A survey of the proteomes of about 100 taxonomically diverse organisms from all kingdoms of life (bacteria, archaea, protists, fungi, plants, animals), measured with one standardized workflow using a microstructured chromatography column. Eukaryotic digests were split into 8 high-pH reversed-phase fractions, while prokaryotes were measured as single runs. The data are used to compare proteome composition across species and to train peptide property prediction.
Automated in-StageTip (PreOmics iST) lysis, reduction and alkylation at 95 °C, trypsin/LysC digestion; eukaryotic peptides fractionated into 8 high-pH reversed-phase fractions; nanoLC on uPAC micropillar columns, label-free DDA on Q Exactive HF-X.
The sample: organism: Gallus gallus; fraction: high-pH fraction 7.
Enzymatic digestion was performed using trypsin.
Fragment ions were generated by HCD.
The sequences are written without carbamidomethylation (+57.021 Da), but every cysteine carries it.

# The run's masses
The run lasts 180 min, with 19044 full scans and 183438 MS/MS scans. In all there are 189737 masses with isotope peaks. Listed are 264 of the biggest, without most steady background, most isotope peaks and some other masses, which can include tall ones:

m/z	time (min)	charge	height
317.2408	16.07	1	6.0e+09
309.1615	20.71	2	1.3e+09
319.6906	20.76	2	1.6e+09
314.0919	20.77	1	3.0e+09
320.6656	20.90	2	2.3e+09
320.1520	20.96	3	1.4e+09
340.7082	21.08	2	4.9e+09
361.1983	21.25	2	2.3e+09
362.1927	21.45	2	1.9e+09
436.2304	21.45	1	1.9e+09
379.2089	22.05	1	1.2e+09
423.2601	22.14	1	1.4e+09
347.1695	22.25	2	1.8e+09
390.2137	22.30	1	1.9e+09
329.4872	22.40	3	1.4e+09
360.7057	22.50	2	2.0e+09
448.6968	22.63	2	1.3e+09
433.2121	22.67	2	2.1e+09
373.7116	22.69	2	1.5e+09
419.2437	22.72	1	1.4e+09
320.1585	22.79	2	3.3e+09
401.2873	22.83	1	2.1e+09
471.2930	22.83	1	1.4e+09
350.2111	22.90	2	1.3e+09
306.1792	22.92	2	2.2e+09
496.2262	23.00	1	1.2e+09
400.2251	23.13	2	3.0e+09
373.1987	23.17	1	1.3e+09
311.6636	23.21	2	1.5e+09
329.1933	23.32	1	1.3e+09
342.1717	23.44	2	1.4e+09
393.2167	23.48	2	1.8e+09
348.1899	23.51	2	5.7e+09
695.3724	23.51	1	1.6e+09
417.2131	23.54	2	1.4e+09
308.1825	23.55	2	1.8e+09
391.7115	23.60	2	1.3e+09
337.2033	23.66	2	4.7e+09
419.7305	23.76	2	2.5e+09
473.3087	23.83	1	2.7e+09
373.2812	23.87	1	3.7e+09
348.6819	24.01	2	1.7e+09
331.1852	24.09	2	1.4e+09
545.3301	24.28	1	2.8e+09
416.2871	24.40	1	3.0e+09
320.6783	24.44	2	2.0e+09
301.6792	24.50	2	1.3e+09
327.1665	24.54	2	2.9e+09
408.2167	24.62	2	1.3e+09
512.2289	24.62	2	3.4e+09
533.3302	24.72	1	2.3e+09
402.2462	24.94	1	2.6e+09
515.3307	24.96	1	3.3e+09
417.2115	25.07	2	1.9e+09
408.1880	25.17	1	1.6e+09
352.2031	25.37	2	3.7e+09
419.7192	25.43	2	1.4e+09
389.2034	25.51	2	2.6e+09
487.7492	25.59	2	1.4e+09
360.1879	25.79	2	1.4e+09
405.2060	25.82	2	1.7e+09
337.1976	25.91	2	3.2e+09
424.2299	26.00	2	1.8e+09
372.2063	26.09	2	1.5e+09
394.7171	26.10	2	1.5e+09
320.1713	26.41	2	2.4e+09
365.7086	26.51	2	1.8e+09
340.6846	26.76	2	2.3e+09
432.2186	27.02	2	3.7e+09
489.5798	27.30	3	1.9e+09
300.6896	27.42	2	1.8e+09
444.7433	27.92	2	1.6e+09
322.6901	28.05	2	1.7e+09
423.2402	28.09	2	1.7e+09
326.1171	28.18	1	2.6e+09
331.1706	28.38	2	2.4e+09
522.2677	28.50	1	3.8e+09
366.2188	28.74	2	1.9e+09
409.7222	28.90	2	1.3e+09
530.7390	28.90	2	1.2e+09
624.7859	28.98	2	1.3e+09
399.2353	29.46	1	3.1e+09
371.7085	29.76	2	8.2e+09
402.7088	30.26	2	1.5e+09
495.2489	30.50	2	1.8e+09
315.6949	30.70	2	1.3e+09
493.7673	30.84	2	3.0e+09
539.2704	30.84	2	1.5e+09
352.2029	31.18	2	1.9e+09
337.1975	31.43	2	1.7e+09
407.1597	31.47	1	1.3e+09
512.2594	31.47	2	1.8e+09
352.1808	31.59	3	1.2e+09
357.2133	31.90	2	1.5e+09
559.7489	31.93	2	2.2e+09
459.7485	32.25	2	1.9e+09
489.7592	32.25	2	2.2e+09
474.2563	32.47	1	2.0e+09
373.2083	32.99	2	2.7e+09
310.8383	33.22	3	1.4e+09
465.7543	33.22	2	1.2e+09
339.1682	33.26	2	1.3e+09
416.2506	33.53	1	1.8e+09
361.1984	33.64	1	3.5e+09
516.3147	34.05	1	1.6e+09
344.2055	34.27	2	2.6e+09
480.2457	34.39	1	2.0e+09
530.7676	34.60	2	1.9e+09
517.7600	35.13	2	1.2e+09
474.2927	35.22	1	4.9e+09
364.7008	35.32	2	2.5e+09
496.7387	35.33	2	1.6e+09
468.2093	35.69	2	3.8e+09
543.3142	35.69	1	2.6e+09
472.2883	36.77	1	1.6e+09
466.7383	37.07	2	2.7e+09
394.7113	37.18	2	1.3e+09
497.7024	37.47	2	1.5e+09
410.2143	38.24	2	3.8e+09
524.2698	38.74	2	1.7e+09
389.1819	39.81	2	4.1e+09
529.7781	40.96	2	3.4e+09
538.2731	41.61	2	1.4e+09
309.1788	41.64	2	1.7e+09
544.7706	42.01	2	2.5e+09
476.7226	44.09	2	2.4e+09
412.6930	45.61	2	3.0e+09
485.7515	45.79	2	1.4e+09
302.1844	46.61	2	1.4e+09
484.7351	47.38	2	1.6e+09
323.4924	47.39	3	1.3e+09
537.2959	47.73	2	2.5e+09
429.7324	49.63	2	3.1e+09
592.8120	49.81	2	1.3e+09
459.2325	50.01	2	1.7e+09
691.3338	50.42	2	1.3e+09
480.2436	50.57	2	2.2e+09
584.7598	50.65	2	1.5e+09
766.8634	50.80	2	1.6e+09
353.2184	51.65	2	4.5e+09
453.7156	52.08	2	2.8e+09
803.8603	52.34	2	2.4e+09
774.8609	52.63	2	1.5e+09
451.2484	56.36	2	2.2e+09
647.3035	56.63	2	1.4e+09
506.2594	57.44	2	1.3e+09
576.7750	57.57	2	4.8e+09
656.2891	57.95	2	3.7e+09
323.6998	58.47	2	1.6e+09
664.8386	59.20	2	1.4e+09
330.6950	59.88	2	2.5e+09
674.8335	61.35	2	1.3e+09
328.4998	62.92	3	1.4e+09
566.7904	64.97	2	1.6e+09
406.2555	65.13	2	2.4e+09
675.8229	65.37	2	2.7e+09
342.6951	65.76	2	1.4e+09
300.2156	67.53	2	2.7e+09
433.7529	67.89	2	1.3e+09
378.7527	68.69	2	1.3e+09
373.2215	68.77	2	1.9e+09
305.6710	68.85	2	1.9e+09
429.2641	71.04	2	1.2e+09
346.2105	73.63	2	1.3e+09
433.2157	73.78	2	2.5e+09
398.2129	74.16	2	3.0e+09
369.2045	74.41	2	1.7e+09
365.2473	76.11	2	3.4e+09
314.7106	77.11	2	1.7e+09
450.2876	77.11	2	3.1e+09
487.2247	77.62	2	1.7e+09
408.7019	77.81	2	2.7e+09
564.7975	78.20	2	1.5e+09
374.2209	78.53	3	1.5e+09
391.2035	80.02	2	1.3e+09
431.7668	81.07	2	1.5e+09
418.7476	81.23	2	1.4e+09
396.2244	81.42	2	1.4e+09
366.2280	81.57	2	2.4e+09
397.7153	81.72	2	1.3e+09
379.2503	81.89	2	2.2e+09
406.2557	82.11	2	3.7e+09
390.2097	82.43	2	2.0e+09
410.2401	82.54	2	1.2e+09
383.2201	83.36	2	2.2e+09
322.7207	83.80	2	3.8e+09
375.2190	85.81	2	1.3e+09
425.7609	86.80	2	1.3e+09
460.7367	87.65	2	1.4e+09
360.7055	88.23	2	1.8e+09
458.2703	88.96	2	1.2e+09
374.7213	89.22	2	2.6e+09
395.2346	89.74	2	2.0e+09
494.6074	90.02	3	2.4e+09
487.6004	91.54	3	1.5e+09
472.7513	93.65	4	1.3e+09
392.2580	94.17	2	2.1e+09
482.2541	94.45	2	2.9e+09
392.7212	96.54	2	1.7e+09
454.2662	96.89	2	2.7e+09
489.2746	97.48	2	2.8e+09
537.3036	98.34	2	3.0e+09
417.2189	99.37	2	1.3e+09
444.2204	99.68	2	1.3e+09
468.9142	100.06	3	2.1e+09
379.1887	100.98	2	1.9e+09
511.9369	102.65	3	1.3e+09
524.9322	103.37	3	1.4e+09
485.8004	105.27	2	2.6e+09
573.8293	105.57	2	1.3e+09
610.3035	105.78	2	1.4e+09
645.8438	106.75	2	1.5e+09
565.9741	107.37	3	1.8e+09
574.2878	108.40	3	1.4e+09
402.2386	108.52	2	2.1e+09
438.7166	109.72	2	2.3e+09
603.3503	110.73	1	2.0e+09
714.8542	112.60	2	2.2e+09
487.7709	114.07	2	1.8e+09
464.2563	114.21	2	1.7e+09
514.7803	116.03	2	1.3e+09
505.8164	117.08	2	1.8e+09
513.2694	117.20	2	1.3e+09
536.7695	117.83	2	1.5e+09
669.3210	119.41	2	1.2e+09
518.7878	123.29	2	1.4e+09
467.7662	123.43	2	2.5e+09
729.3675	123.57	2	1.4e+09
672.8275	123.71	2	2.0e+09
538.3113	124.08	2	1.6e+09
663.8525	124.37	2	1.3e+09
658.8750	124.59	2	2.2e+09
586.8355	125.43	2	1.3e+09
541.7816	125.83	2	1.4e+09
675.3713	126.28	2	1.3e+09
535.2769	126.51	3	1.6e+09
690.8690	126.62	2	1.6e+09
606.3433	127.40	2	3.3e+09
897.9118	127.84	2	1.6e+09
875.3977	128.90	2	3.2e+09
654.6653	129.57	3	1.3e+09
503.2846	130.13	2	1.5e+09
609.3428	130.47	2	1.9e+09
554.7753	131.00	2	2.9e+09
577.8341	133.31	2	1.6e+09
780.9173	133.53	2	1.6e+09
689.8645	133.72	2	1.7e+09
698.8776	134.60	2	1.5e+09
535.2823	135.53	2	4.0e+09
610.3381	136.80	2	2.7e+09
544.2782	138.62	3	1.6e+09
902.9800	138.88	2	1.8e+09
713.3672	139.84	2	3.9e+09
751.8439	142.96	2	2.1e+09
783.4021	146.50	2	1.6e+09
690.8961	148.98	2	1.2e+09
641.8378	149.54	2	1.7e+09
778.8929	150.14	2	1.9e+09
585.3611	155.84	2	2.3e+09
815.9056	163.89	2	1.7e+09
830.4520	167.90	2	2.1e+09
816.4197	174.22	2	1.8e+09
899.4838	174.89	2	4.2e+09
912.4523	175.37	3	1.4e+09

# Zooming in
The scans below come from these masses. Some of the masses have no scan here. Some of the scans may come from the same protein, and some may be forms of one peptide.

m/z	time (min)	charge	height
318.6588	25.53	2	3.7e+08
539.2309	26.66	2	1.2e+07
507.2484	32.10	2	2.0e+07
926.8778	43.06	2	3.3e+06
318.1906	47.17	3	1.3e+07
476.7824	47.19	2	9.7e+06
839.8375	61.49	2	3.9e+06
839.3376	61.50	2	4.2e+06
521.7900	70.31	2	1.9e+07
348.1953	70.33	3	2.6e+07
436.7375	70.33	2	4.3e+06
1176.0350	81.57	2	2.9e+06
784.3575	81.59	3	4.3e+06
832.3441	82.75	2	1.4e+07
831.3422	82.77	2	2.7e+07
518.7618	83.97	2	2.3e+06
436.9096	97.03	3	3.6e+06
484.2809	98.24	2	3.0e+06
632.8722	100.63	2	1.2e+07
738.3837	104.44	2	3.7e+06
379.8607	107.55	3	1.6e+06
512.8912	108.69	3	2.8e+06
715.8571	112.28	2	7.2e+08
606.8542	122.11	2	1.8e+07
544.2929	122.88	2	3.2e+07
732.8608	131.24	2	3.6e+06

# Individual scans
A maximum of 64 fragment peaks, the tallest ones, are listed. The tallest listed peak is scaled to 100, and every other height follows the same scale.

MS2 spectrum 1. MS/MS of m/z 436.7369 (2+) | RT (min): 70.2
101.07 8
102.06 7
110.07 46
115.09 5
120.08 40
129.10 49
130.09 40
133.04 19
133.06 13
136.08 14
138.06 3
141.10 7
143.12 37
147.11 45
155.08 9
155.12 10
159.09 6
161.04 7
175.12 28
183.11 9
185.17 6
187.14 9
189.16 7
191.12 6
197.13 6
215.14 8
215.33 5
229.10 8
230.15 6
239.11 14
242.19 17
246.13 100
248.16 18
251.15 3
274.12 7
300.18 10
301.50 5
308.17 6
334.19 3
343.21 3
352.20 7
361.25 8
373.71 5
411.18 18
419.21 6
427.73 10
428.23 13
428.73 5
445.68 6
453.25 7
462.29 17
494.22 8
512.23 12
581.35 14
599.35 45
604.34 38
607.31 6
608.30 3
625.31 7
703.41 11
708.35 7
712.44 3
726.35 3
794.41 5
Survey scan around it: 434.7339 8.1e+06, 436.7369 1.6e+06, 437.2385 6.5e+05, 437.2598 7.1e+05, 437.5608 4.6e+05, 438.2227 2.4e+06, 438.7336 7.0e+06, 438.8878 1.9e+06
Leading candidate: CIHTLTK, fair, 75% or CLHTLTK, speculative, 25%
The sequence fits with Ile and with Leu.
Fragment assignments under the best match: imm. H at 110.07, y1-H2O at 129.10, y1-NH3 at 130.09, a1 at 133.04, y1 at 147.11, internal TL-CO at 187.14, internal TL-H2O at 197.13, internal TL at 215.14, y2-H2O at 230.15, internal HT at 239.11, a2 at 246.13, y2 at 248.16, internal IH at 251.15, b2 at 274.12, y5++ at 300.18, internal IHT-H2O at 334.19, internal IHT at 352.20, y3 at 361.25, b3 at 411.18, prec-H2O++ at 427.73, internal HTLT at 453.25, y4 at 462.29, b4-H2O at 494.22, b4 at 512.23, y5-H2O at 581.35, y5 at 599.35, b5-H2O at 607.31, b5 at 625.31, b6-H2O at 708.35, y6 at 712.44, b6 at 726.35

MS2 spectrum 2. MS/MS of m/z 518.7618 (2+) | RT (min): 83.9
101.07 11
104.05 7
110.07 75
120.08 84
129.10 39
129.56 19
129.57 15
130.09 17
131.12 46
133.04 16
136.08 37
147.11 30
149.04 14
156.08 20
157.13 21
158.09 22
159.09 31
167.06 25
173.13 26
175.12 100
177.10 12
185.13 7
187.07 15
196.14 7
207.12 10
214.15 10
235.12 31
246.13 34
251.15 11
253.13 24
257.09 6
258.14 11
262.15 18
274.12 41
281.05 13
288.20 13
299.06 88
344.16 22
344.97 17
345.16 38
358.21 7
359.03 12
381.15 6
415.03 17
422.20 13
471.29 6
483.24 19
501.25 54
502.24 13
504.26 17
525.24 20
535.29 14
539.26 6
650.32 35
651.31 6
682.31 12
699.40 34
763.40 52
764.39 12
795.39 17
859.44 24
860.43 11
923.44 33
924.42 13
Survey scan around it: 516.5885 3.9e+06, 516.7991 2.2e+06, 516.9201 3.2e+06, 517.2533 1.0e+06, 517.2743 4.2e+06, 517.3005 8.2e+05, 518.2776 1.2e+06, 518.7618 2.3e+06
Leading candidate: ICLDIM[+15.9949]QK, firm, 99%
Fragment assignments: imm. Q at 101.07, imm. M at 104.05, y1-H2O at 129.10, y1-NH3 at 130.09, imm. C(cam) at 133.04, y1 at 147.11, a2 at 246.13, y2-NH3 at 258.14, b2 at 274.12, y3-CH4SO at 358.21, y3 at 422.20, y4-CH4SO at 471.29, b4 at 502.24, y4 at 535.29, y5 at 650.32, y6-CH4SO at 699.40, y6 at 763.40, y7-CH4SO at 859.44, y7 at 923.44

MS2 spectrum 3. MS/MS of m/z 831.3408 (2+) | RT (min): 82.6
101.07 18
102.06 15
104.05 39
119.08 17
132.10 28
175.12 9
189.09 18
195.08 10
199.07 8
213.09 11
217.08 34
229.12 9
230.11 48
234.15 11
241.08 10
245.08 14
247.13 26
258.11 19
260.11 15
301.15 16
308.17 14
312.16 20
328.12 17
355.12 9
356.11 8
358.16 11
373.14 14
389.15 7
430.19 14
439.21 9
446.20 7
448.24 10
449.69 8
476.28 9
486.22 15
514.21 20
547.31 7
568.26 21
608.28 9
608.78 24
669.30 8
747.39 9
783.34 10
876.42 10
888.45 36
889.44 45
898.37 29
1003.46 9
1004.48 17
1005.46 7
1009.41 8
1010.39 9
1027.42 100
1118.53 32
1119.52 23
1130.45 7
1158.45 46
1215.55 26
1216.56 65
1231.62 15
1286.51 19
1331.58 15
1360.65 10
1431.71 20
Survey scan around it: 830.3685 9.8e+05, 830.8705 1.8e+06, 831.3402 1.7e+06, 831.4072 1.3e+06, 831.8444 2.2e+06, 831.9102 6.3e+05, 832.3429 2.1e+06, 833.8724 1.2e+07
Leading candidate: VAHMETNDEMQEDL, firm, 99%
Fragment assignments: imm. Q at 101.07, imm. E at 102.06, imm. M at 104.05, y1 at 132.10, y2-H2O at 229.12, y2 at 247.13, b3 at 308.17, internal QED-H2O at 355.12, y3-H2O at 358.16, internal QED at 373.14, internal EMQ at 389.15, b4 at 439.21, b8++ at 449.69, y4-H2O at 486.22, b9++ at 514.21, b5 at 568.26, b6 at 669.30, b7 at 783.34, b8 at 898.37, b9-H2O at 1009.41, b9-NH3 at 1010.39, b9 at 1027.42, b10 at 1158.45, b11 at 1286.51
Likely co-fragmented peptide: TQAEINQEAEVDVSK, charge 2, m/z 830.90; its peaks: b2 at 230.11, y2 at 234.15, b3 at 301.15, b4 at 430.19, y4 at 448.24, y5 at 547.31, y7 at 747.39, y10 at 1118.53, y11 at 1231.62

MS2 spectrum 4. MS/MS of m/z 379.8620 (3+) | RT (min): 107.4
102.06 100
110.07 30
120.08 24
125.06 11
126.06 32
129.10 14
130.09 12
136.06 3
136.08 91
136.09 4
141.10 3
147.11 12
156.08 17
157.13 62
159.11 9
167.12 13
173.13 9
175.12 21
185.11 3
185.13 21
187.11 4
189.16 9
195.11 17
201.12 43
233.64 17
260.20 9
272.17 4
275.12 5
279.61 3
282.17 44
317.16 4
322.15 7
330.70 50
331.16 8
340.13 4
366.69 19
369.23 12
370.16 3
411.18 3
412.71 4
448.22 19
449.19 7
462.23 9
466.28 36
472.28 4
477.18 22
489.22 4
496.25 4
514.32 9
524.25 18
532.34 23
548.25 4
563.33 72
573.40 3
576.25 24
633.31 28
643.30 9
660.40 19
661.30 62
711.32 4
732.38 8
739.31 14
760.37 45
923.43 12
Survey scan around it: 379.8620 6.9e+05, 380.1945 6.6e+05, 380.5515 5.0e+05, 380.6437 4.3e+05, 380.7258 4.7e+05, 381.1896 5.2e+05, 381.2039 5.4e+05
Leading candidate: no reliable match

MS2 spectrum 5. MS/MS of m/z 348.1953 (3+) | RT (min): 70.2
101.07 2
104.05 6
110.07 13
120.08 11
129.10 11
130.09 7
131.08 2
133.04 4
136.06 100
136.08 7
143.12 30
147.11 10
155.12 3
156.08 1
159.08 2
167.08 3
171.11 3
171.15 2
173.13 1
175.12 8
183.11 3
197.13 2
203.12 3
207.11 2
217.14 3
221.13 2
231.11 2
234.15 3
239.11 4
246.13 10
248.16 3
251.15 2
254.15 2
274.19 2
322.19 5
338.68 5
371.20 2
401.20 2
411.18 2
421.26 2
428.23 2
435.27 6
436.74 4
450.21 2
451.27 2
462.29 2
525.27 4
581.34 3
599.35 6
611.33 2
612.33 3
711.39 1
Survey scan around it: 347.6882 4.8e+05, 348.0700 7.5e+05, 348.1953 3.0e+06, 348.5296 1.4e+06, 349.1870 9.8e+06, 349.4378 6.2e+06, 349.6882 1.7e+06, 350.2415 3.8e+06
Leading candidate: GICIHTLTK, firm, 99%
Fragment assignments: imm. H at 110.07, y1-H2O at 129.10, y1-NH3 at 130.09, imm. C(cam) at 133.04, a2 at 143.12, y1 at 147.11, b2 at 171.11, y2 at 248.16, internal CIH at 411.18, y7-NH3++ at 428.23, y7++ at 436.74, y4 at 462.29, y5-H2O at 581.34, y5 at 599.35

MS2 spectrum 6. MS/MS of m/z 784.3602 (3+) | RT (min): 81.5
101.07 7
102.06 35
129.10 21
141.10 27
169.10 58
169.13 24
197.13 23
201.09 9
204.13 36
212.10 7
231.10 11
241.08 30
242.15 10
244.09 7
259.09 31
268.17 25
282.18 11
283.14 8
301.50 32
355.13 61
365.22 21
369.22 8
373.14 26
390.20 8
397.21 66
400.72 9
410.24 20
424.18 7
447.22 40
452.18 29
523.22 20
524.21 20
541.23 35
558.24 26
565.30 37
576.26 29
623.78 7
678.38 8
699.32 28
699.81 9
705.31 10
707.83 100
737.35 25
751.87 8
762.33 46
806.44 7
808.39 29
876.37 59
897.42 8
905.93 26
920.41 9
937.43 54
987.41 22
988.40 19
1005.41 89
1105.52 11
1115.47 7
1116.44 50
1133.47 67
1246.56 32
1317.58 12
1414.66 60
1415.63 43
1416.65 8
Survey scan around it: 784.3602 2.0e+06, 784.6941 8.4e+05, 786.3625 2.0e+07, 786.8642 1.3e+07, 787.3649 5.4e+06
Leading candidate: EENPAPVAEPALQENGEEGGEGK, firm, 99%
Fragment assignments: imm. Q at 101.07, a1 at 102.06, y1-H2O at 129.10, internal PA-CO at 141.10, internal PA at 169.10, internal PV-CO at 169.13, internal PV at 197.13, internal AE at 201.09, y2 at 204.13, internal NP at 212.10, a2 at 231.10, b2-H2O at 241.08, internal LQ at 242.15, internal EN at 244.09, b2 at 259.09, internal APV at 268.17, internal PAL at 282.18, internal NPA at 283.14, b3-H2O at 355.13, internal PAPV at 365.22, b3 at 373.14, y4 at 390.20, internal PVAE at 397.21, internal PALQ at 410.24, y5 at 447.22, b4-H2O at 452.18, b5-H2O at 523.22, b5-NH3 at 524.21, b5 at 541.23, internal PAPVAE at 565.30, y6 at 576.26, y12++ at 623.78, y14-NH3++ at 699.32, y7 at 705.31, y14++ at 707.83, b7 at 737.35, y8 at 762.33, b8 at 808.39, y9 at 876.37, y18-NH3++ at 897.42, y18++ at 905.93, b9-NH3 at 920.41, b9 at 937.43, y10-H2O at 987.41, y10-NH3 at 988.40, y10 at 1005.41, b11 at 1105.52, y11-H2O at 1115.47, y11-NH3 at 1116.44, y11 at 1133.47, y12 at 1246.56, y13 at 1317.58, y14 at 1414.66

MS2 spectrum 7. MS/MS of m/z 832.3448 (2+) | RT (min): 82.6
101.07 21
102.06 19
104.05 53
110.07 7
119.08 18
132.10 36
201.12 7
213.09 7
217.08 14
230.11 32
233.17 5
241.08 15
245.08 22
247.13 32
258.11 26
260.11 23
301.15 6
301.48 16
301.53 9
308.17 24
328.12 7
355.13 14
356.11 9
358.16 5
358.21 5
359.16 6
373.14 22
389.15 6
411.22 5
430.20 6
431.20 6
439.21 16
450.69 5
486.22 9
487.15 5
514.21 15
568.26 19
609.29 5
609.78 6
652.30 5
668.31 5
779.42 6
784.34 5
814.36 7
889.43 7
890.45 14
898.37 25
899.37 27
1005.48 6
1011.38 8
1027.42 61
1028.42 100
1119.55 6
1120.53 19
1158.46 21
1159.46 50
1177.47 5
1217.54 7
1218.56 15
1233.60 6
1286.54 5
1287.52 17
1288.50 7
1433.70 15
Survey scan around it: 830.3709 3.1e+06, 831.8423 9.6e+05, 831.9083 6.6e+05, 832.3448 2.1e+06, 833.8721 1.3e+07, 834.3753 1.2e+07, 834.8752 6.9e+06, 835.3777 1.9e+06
Leading candidate: VAHMETNDEMQEDL with an M+2 precursor, firm, 99%
Fragment assignments: imm. Q at 101.07, imm. E at 102.06, imm. M at 104.05, imm. H at 110.07, y1 at 132.10, y2 at 247.13, b3 at 308.17, internal QED-H2O at 355.13, y3-H2O at 358.16, internal QED at 373.14, internal EMQ at 389.15, a4 at 411.22, b4 at 439.21, y4-H2O at 486.22, b9++ at 514.21, b5 at 568.26, b8 at 898.37, b8 13C at 899.37, b9 at 1027.42, b9 13C at 1028.42, b10 at 1158.46, b10 13C at 1159.46

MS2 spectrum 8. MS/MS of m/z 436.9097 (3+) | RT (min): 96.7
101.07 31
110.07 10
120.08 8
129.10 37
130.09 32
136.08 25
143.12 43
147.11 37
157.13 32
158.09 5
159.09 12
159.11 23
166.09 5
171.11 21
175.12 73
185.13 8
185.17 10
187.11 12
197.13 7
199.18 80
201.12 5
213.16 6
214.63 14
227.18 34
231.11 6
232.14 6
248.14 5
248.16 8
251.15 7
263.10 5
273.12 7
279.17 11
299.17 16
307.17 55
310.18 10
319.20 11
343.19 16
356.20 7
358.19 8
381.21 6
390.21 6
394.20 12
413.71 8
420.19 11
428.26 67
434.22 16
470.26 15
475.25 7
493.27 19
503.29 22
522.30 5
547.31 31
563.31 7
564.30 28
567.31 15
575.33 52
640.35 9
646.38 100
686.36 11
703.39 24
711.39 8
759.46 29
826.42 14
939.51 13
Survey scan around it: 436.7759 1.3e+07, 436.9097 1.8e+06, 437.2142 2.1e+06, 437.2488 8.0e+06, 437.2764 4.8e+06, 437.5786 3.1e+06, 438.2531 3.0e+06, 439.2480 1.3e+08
Leading candidate: unknown
Seems to contain ions of: ALSVLDAHLQSR, charge 3, m/z 437.25; its peaks: y1 at 175.12, b2 at 185.13, y3 at 390.21, y5 at 640.35, y6 at 711.39, y7 at 826.42, y8 at 939.51

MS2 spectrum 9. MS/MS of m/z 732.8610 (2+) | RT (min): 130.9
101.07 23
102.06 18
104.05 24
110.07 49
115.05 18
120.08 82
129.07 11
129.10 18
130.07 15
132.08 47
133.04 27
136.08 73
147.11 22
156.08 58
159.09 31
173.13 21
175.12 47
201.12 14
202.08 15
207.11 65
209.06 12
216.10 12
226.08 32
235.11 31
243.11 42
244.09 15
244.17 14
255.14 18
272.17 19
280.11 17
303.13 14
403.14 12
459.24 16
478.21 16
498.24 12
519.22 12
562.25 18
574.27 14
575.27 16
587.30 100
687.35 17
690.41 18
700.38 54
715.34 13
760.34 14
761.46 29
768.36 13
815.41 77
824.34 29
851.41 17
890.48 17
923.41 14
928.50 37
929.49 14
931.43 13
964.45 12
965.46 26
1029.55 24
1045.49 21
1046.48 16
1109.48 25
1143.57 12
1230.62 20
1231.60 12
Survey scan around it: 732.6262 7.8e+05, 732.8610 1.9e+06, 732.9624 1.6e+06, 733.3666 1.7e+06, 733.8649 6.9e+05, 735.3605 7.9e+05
Leading candidate: SFSNTIDLPMSPR, firm, 99%
Fragment assignments: imm. M at 104.05, imm. F at 120.08, y1 at 175.12, a2 at 207.11, b2 at 235.11, y2-NH3 at 255.14, y2 at 272.17, internal SNT at 303.13, b5-H2O at 519.22, y5 at 587.30, y6 at 700.38, y7 at 815.41, y8 at 928.50, y9 at 1029.55, y10 at 1143.57, y11 at 1230.62

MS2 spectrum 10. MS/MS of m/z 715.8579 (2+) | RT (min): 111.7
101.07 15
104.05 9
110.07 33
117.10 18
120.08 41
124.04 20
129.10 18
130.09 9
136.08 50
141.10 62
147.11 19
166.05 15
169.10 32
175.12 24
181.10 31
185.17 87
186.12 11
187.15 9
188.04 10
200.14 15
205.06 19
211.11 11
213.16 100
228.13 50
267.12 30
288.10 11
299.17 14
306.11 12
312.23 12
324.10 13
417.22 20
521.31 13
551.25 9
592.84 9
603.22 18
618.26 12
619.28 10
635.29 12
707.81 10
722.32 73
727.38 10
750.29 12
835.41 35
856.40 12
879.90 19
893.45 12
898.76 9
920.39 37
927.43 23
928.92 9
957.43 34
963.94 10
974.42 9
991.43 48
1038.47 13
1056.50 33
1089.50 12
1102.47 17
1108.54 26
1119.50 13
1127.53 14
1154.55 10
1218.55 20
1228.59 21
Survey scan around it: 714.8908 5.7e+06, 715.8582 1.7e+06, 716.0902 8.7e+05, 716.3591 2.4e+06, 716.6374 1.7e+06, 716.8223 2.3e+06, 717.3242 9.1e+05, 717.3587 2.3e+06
Leading candidate: LVVQAGLFHGNEM[+15.9949], firm, 99%
Fragment assignments: imm. Q at 101.07, imm. M at 104.05, imm. H at 110.07, imm. F at 120.08, y1 at 166.05, a2 at 185.17, b2 at 213.16, internal VQA at 299.17, b3 at 312.23, y10-H2O++ at 551.25, y5 at 603.22, y6 at 750.29, y8-CH4SO at 856.40, y8 at 920.39, y9-CH4SO at 927.43, y9 at 991.43, y10-NH3 at 1102.47, y11 at 1218.55

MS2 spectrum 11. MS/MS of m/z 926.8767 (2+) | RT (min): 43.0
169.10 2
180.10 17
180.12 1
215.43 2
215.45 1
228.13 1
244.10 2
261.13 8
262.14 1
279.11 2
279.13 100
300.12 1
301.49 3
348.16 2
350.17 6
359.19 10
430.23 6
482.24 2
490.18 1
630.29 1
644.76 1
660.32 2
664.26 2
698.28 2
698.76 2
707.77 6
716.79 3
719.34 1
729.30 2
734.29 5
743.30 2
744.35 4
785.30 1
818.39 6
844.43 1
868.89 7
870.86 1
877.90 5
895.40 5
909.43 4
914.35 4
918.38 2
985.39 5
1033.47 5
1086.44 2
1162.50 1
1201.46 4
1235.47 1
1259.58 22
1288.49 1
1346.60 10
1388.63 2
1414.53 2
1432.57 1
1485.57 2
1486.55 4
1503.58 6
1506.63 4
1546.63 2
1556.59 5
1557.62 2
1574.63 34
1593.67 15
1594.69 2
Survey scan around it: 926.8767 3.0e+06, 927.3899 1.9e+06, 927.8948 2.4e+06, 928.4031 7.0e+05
Leading candidate: SESQEHSEATDSGSAAPY, firm, 99%
Fragment assignments: internal AP at 169.10, y2 at 279.13, y3 at 350.17, b12++ at 644.76, b13-H2O++ at 664.26, b6 at 698.28, b14-H2O++ at 707.77, b14++ at 716.79, b15-H2O++ at 743.30, b7 at 785.30, b8 at 914.35, prec-NH3++ at 918.38, b9 at 985.39, b10 at 1086.44, b11 at 1201.46, b12 at 1288.49, b14-H2O at 1414.53, b14 at 1432.57, b15-H2O at 1485.57, b15-NH3 at 1486.55, b15 at 1503.58, a16 at 1546.63, b16-H2O at 1556.59, b16-NH3 at 1557.62, b16 at 1574.63

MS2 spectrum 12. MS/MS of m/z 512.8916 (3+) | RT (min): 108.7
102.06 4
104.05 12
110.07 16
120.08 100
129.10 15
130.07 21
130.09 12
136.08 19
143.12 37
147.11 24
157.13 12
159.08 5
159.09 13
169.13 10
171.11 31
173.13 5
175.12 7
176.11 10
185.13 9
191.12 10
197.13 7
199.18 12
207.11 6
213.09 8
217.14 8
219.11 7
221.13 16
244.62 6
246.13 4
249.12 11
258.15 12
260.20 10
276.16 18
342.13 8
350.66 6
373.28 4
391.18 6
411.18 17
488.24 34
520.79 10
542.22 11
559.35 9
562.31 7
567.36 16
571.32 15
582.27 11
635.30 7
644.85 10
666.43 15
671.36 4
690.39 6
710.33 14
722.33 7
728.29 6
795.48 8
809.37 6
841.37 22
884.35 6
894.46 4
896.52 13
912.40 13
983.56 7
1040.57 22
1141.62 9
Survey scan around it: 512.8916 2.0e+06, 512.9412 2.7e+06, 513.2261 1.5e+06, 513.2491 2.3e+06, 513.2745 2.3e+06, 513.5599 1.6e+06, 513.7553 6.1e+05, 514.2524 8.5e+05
Leading candidate: CLHMWSSFPDEK, firm, 99%
Fragment assignments: imm. E at 102.06, imm. M at 104.05, imm. H at 110.07, imm. F at 120.08, y1-H2O at 129.10, y2-NH3++ at 130.07, y1-NH3 at 130.09, y1 at 147.11, imm. W at 159.09, internal PD at 213.09, y4++ at 244.62, a2 at 246.13, y2-H2O at 258.15, y2 at 276.16, internal PDE at 342.13, y3 at 391.18, b3 at 411.18, y4 at 488.24, b4 at 542.22, y5 at 635.30, y6 at 722.33, b5 at 728.29, y7 at 809.37, b7-H2O at 884.35

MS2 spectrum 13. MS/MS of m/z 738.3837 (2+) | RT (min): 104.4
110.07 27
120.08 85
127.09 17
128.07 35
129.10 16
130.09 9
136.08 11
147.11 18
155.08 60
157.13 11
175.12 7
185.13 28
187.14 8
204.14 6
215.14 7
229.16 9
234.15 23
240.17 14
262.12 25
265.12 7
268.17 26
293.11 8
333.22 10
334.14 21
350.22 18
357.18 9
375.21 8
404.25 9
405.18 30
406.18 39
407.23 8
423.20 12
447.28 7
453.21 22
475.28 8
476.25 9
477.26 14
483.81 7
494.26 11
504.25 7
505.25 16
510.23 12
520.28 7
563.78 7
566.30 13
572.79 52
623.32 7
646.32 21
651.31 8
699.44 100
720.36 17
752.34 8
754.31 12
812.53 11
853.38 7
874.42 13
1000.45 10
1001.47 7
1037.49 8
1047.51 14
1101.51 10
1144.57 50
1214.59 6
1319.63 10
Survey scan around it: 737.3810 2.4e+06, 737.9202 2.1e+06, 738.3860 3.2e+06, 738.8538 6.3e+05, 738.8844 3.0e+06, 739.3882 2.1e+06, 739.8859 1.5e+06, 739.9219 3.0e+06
Leading candidate: LAFPSDTHISPYK, firm, 99%
Fragment assignments: imm. H at 110.07, imm. F at 120.08, y1-H2O at 129.10, y1-NH3 at 130.09, imm. Y at 136.08, y1 at 147.11, a2 at 157.13, b2 at 185.13, y3 at 407.23, y4-H2O at 476.25, y4 at 494.26, y10-H2O++ at 563.78, y10++ at 572.79, y11++ at 646.32, internal PSDTHI at 651.31, y9 at 1047.51, y10 at 1144.57

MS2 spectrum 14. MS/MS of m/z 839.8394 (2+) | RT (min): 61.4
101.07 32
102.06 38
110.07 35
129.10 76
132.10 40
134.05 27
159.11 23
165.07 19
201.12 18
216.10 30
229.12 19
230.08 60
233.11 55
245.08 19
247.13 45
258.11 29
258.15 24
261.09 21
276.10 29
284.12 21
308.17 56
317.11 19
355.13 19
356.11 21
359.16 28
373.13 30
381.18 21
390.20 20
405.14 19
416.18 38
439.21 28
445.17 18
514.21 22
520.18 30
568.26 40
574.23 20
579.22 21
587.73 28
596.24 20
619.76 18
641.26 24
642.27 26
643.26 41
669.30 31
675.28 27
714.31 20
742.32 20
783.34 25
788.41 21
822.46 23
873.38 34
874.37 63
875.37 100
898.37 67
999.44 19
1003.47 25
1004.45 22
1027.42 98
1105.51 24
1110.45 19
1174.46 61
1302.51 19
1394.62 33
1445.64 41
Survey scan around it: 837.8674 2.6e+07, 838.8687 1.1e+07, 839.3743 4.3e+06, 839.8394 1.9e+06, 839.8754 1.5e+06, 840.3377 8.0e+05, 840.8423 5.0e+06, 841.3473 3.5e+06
Leading candidate: VAHMETNDEM[+15.9949]QEDL with an M+1 precursor, firm, 99%
Fragment assignments: imm. Q at 101.07, imm. E at 102.06, imm. H at 110.07, y1 at 132.10, y2-H2O at 229.12, y2 at 247.13, b3 at 308.17, internal QED-H2O at 355.13, internal QED at 373.13, internal EM[+15.9949]Q at 405.14, b4 at 439.21, b9++ at 514.21, internal DEM[+15.9949]Q at 520.18, b5 at 568.26, b10-NH3++ at 579.22, b10++ at 587.73, b6 at 669.30, b7 at 783.34, b8 at 898.37, b9 at 1027.42, b10-CH4SO at 1110.45, b10 at 1174.46, b11 at 1302.51

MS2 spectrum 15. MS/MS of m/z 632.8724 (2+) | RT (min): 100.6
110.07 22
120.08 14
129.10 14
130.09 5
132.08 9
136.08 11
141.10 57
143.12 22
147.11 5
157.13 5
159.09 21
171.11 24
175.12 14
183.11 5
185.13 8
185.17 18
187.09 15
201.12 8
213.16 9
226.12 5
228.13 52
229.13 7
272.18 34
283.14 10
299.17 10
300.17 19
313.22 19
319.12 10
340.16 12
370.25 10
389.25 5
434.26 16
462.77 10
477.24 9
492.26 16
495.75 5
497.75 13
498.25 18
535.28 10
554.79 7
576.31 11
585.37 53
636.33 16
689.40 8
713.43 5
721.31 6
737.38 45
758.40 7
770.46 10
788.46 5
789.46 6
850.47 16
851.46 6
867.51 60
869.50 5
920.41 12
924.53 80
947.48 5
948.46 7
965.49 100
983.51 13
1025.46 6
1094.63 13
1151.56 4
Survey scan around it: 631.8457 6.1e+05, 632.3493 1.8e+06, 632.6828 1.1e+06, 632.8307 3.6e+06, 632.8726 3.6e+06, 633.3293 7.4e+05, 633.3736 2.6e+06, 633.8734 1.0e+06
Leading candidate: VAGLGPGQPVTLR, firm, 99%
Fragment assignments: a2 at 143.12, b2 at 171.11, y1 at 175.12, b3 at 228.13, internal PGQ at 283.14, internal AGLG at 299.17, internal GPGQ at 340.16, y3 at 389.25, y8++ at 434.26, y9++ at 462.77, y5 at 585.37, y6 at 713.43, y7 at 770.46, y8-NH3 at 850.47, y8 at 867.51, y9 at 924.53, y11 at 1094.63
Likely co-fragmented peptide: LWDLTTGTTTR, charge 2, m/z 632.83; its peaks: b2 at 300.17, y5 at 535.28, y6 at 636.33, y7 at 737.38, y9 at 965.49, y10 at 1151.56

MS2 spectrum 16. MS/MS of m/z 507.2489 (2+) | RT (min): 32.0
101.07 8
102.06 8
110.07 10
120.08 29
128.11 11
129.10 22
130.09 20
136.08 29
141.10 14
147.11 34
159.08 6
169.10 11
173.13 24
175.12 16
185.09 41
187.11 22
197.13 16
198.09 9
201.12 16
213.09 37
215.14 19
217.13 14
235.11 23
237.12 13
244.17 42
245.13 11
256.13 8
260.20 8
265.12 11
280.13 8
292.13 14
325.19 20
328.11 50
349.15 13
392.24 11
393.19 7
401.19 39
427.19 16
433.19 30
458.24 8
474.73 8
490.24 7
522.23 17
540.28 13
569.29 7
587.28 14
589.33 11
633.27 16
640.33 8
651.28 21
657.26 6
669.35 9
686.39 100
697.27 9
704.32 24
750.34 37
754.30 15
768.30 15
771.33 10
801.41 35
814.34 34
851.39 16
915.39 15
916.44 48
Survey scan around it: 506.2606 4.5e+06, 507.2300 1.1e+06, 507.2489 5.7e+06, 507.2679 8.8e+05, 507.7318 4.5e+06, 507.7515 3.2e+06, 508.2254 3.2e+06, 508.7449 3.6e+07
Leading candidate: PDDPSNQIK, firm, 99%
Fragment assignments: imm. Q at 101.07, y1-H2O at 129.10, y1-NH3 at 130.09, y1 at 147.11, a2 at 185.09, b2 at 213.09, y2 at 260.20, b3 at 328.11, internal PSNQ at 427.19, internal PSNQI at 540.28, y5 at 589.33, y6-NH3 at 669.35, y6 at 686.39, b7 at 754.30, y7 at 801.41, y8 at 916.44

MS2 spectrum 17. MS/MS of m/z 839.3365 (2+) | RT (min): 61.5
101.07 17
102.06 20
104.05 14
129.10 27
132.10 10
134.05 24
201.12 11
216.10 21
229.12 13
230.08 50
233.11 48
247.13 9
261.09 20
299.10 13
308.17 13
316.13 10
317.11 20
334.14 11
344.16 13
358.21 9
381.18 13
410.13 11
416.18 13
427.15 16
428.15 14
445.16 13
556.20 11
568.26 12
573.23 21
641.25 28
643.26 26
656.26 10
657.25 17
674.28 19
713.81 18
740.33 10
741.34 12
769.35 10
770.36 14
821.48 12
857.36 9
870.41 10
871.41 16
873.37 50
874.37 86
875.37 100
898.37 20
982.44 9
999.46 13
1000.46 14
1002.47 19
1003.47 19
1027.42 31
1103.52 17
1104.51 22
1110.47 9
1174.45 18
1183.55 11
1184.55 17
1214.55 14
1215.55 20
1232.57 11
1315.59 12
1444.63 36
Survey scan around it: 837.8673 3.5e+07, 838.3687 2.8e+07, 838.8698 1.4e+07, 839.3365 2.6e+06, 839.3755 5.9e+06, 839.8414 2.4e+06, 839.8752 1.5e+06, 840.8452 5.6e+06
Against scan 3, this peptide measures about 15.99 Da heavier. Shared peaks include scan 3's b3, b5, b8, b9, y1 and y2. Moved by the same mass: scan 3's b10 to 1174.45.
Leading candidate: VAHMETNDEM[+15.9949]QEDL, good, 90%
Fragment assignments: imm. Q at 101.07, imm. E at 102.06, imm. M at 104.05, y1 at 132.10, y2-H2O at 229.12, y2 at 247.13, b3 at 308.17, b5 at 568.26, b8 at 898.37, b9 at 1027.42, b10 at 1174.45
Likely co-fragmented peptide: DNSQQTKPPGEMEVD, charge 2, m/z 837.87; its peaks: y1 at 134.05, b2 at 230.08, y2 at 233.11, b3 at 317.11, b5 at 573.23, b6 at 674.28, y8 at 873.37

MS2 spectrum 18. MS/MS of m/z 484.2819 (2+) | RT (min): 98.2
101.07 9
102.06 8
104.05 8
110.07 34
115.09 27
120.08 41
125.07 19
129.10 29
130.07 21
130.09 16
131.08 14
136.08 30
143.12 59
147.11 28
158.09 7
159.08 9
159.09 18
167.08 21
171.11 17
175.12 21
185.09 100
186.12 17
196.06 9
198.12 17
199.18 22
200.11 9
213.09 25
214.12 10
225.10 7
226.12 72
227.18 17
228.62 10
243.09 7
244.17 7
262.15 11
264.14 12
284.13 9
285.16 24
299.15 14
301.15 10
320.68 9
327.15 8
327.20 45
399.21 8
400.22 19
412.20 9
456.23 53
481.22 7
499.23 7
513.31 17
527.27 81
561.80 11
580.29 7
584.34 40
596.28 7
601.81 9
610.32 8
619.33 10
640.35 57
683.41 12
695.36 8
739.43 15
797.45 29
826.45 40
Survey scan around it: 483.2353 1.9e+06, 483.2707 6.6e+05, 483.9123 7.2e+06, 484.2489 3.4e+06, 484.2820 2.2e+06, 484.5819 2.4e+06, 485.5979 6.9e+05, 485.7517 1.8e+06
Leading candidate: GINVALVN[-17.0265]GK, fair, 75% or another sequence or form, speculative, 25%
Fragment assignments: y1-H2O at 129.10, y1-NH3 at 130.09, a2 at 143.12, y1 at 147.11, b2 at 171.11, y2-H2O at 186.12, y3-NH3 at 284.13, b3 at 285.16, y3 at 301.15, internal INV at 327.20, y4 at 400.22, y5 at 513.31, y6 at 584.34, y7 at 683.41, y8 at 797.45

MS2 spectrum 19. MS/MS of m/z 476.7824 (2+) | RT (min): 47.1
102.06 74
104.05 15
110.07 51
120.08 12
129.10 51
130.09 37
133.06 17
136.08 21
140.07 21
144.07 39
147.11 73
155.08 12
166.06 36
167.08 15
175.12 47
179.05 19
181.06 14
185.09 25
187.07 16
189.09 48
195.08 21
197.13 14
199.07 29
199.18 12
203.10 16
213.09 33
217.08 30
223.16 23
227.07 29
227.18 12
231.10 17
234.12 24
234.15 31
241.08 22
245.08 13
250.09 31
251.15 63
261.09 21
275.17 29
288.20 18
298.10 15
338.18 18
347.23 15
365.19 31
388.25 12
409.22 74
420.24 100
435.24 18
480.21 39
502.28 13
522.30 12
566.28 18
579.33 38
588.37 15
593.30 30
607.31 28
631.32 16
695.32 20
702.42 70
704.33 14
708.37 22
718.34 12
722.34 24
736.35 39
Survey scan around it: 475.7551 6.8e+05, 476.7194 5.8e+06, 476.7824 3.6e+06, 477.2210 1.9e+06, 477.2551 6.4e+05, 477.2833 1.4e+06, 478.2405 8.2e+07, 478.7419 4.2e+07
Leading candidate: LHNSLIGAK, firm, 99%
Fragment assignments: imm. H at 110.07, y1-H2O at 129.10, y1-NH3 at 130.09, y1 at 147.11, a2 at 223.16, b2 at 251.15, y3 at 275.17, y4 at 388.25, y8++ at 420.24, y6 at 588.37, y7 at 702.42

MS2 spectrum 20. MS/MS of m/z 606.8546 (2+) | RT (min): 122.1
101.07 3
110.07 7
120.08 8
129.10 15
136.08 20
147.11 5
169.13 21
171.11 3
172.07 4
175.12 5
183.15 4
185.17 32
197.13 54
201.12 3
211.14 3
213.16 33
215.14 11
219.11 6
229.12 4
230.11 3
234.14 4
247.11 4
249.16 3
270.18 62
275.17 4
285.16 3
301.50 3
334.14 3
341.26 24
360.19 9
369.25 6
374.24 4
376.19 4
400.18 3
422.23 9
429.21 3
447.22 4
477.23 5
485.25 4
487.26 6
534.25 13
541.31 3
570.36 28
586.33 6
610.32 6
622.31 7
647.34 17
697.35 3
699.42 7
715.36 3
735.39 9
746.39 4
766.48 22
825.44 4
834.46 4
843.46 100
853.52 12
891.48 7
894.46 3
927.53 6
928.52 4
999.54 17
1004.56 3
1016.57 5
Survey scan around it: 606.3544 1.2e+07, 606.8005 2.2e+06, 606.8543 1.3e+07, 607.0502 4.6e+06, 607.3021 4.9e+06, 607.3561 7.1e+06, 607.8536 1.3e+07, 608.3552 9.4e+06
Leading candidate: VLGVPVLGGGESK with an M+1 precursor, firm, 99%
Fragment assignments: y1-H2O at 129.10, y1 at 147.11, internal VP-CO at 169.13, internal LG at 171.11, internal GGG at 172.07, a2 at 185.17, internal VP at 197.13, b2 at 213.16, y2 at 234.14, b3 at 270.18, internal LGGG at 285.16, a4 at 341.26, b4 at 369.25, y9++ at 422.23, y5 at 477.23, y6 at 534.25, y7 at 647.34, y9-H2O at 825.44, y9 at 843.46, y11 at 999.54

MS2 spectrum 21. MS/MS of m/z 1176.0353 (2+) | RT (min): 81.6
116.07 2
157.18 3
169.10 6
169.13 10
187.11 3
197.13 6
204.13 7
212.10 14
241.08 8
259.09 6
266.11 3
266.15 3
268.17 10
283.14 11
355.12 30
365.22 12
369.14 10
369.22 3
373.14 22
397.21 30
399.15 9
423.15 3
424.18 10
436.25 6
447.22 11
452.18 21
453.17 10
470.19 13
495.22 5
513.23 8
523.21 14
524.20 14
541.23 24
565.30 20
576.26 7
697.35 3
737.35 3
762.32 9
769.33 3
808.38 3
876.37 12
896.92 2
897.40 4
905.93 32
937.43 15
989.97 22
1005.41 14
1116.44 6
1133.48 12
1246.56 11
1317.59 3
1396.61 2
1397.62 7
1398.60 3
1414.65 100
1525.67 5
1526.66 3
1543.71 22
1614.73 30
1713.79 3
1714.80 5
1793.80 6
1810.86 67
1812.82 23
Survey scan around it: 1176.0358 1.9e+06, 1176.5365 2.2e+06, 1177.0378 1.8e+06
Same neutral mass as scan 6, at another charge and at about the same time. Recurring here: scan 6's y8, y9, y10, y11, y12, y13, y14 and y18++.
Leading candidate: EENPAPVAEPALQENGEEGGEGK, firm, 99%
Fragment assignments: internal PA at 169.10, internal PV-CO at 169.13, y2-NH3 at 187.11, internal PV at 197.13, y2 at 204.13, internal NP at 212.10, b2-H2O at 241.08, b2 at 259.09, internal PAP at 266.15, internal APV at 268.17, internal NPA at 283.14, b3-H2O at 355.12, internal PAPV at 365.22, b3 at 373.14, internal PVAE at 397.21, internal PAPVA at 436.25, y5 at 447.22, b4-H2O at 452.18, b4-NH3 at 453.17, b4 at 470.19, a5 at 513.23, b5-H2O at 523.21, b5-NH3 at 524.20, b5 at 541.23, internal PAPVAE at 565.30, y6 at 576.26, b7 at 737.35, y8 at 762.32, b8 at 808.38, y9 at 876.37, y18-H2O++ at 896.92, y18-NH3++ at 897.40, y18++ at 905.93, b9 at 937.43, y20++ at 989.97, y10 at 1005.41, y11-NH3 at 1116.44, y11 at 1133.48, y12 at 1246.56, y13 at 1317.59, y14-NH3 at 1397.62, y14 at 1414.65, y15-H2O at 1525.67, y15-NH3 at 1526.66, y16 at 1614.73, y17 at 1713.79, y17 13C at 1714.80, y18-NH3 at 1793.80, y18 at 1810.86

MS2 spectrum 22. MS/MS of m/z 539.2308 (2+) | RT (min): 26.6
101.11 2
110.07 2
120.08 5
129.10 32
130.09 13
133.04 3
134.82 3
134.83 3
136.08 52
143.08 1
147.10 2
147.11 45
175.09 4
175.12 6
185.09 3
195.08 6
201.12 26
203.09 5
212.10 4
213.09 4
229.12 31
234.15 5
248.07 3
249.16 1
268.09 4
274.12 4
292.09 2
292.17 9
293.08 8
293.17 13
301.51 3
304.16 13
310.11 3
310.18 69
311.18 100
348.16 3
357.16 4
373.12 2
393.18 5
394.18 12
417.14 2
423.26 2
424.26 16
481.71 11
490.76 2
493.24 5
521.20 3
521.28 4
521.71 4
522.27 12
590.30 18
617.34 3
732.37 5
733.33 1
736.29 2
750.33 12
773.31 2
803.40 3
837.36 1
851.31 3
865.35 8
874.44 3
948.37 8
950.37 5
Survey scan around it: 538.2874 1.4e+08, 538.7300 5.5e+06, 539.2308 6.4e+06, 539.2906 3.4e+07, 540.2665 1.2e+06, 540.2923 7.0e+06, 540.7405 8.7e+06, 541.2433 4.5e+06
Leading candidate: NPDCPVCSK with an M+1 precursor, firm, 99%
Fragment assignments: imm. K at 101.11, y1-H2O at 129.10, y1-NH3 at 130.09, imm. C(cam) at 133.04, y1 at 147.11, b2-NH3 at 195.08, b2 at 212.10, y2 at 234.15, b3-NH3 at 310.11, internal CPV at 357.16, internal PDC at 373.12, y3 at 394.18, y8++ at 481.71, y4 at 493.24, y5 at 590.30, y6 at 750.33, y7 at 865.35

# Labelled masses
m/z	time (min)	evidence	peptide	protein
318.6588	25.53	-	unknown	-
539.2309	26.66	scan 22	NPDCPVCSK with an M+1 precursor	MAEA
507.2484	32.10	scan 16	PDDPSNQIK	HDLBP
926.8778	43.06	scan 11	SESQEHSEATDSGSAAPY	STAT3
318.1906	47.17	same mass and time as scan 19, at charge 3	LHNSLIGAK	HDLBP
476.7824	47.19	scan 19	LHNSLIGAK	HDLBP
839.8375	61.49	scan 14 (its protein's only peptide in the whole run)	VAHMETNDEM[+15.9949]QEDL with an M+1 precursor	Myotubularin-related protein 9 (Q5F3L6) (rests on one peptide)
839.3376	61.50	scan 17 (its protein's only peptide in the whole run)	VAHMETNDEM[+15.9949]QEDL	Myotubularin-related protein 9 (Q5F3L6) (rests on one peptide)
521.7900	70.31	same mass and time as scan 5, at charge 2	GICIHTLTK	TBL1XR1
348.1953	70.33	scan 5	GICIHTLTK	TBL1XR1
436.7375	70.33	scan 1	CIHTLTK (I or L uncertain)	TBL1XR1 (or a close relative)
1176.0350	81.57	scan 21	EENPAPVAEPALQENGEEGGEGK	HDLBP
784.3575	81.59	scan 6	EENPAPVAEPALQENGEEGGEGK	HDLBP
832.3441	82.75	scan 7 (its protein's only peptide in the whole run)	VAHMETNDEMQEDL with an M+2 precursor	Myotubularin-related protein 9 (Q5F3L6) (rests on one peptide)
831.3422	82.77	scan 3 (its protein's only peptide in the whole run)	VAHMETNDEMQEDL	Myotubularin-related protein 9 (Q5F3L6) (rests on one peptide)
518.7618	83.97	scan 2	ICLDIM[+15.9949]QK	HDLBP
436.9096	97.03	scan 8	unknown	-
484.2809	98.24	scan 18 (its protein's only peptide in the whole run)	GINVALVN[-17.0265]GK (uncertain)	FAM3C, if the peptide is right (rests on one peptide)
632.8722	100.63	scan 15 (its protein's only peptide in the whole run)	VAGLGPGQPVTLR	ACOT6 (rests on one peptide)
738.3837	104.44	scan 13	LAFPSDTHISPYK	MAEA
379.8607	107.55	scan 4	unknown	-
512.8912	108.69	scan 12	CLHMWSSFPDEK	PIK3CD
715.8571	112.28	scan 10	LVVQAGLFHGNEM[+15.9949]	PIK3CD
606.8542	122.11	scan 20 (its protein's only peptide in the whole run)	VLGVPVLGGGESK with an M+1 precursor	ACOT6 (rests on one peptide)
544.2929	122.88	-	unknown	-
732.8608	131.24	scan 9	SFSNTIDLPMSPR	STAT3

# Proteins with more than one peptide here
- Scans 1 and 5: 2 peptides of F-box-like/WD repeat-containing protein TBL1XR1 (TBL1XR1, Q9BZK7, Homo sapiens). These scans cover residues 432-440 of its 514 residues. 1 of the peptides could also come from a close relative.
- Scans 2, 6, 16, 19 and 21: 4 peptides of Vigilin (HDLBP, P81021). These scans cover residues 102-109, 188-196, 664-672 and 914-936 of its 1270 residues.
- Scans 9 and 11: 2 peptides of Signal transducer and activator of transcription 3 (STAT3, Q6DV79). These scans cover residues 689-706 and 718-730 of its 771 residues.
- Scans 10 and 12: 2 peptides of Phosphatidylinositol 4,5-bisphosphate 3-kinase catalytic subunit delta isoform (PIK3CD, F1NHX1). These scans cover residues 341-353 and 438-449 of its 1046 residues.
- Scans 13 and 22: 2 peptides of E3 ubiquitin-protein transferase MAEA (MAEA, Q5F398). These scans cover residues 243-255 and 311-319 of its 396 residues.
- Scans 15 and 20: 2 peptides of Acyl-CoA thioesterase 6 (ACOT6, A0A8V0ZEV1). These scans cover residues 43-55 and 403-415 of its 437 residues.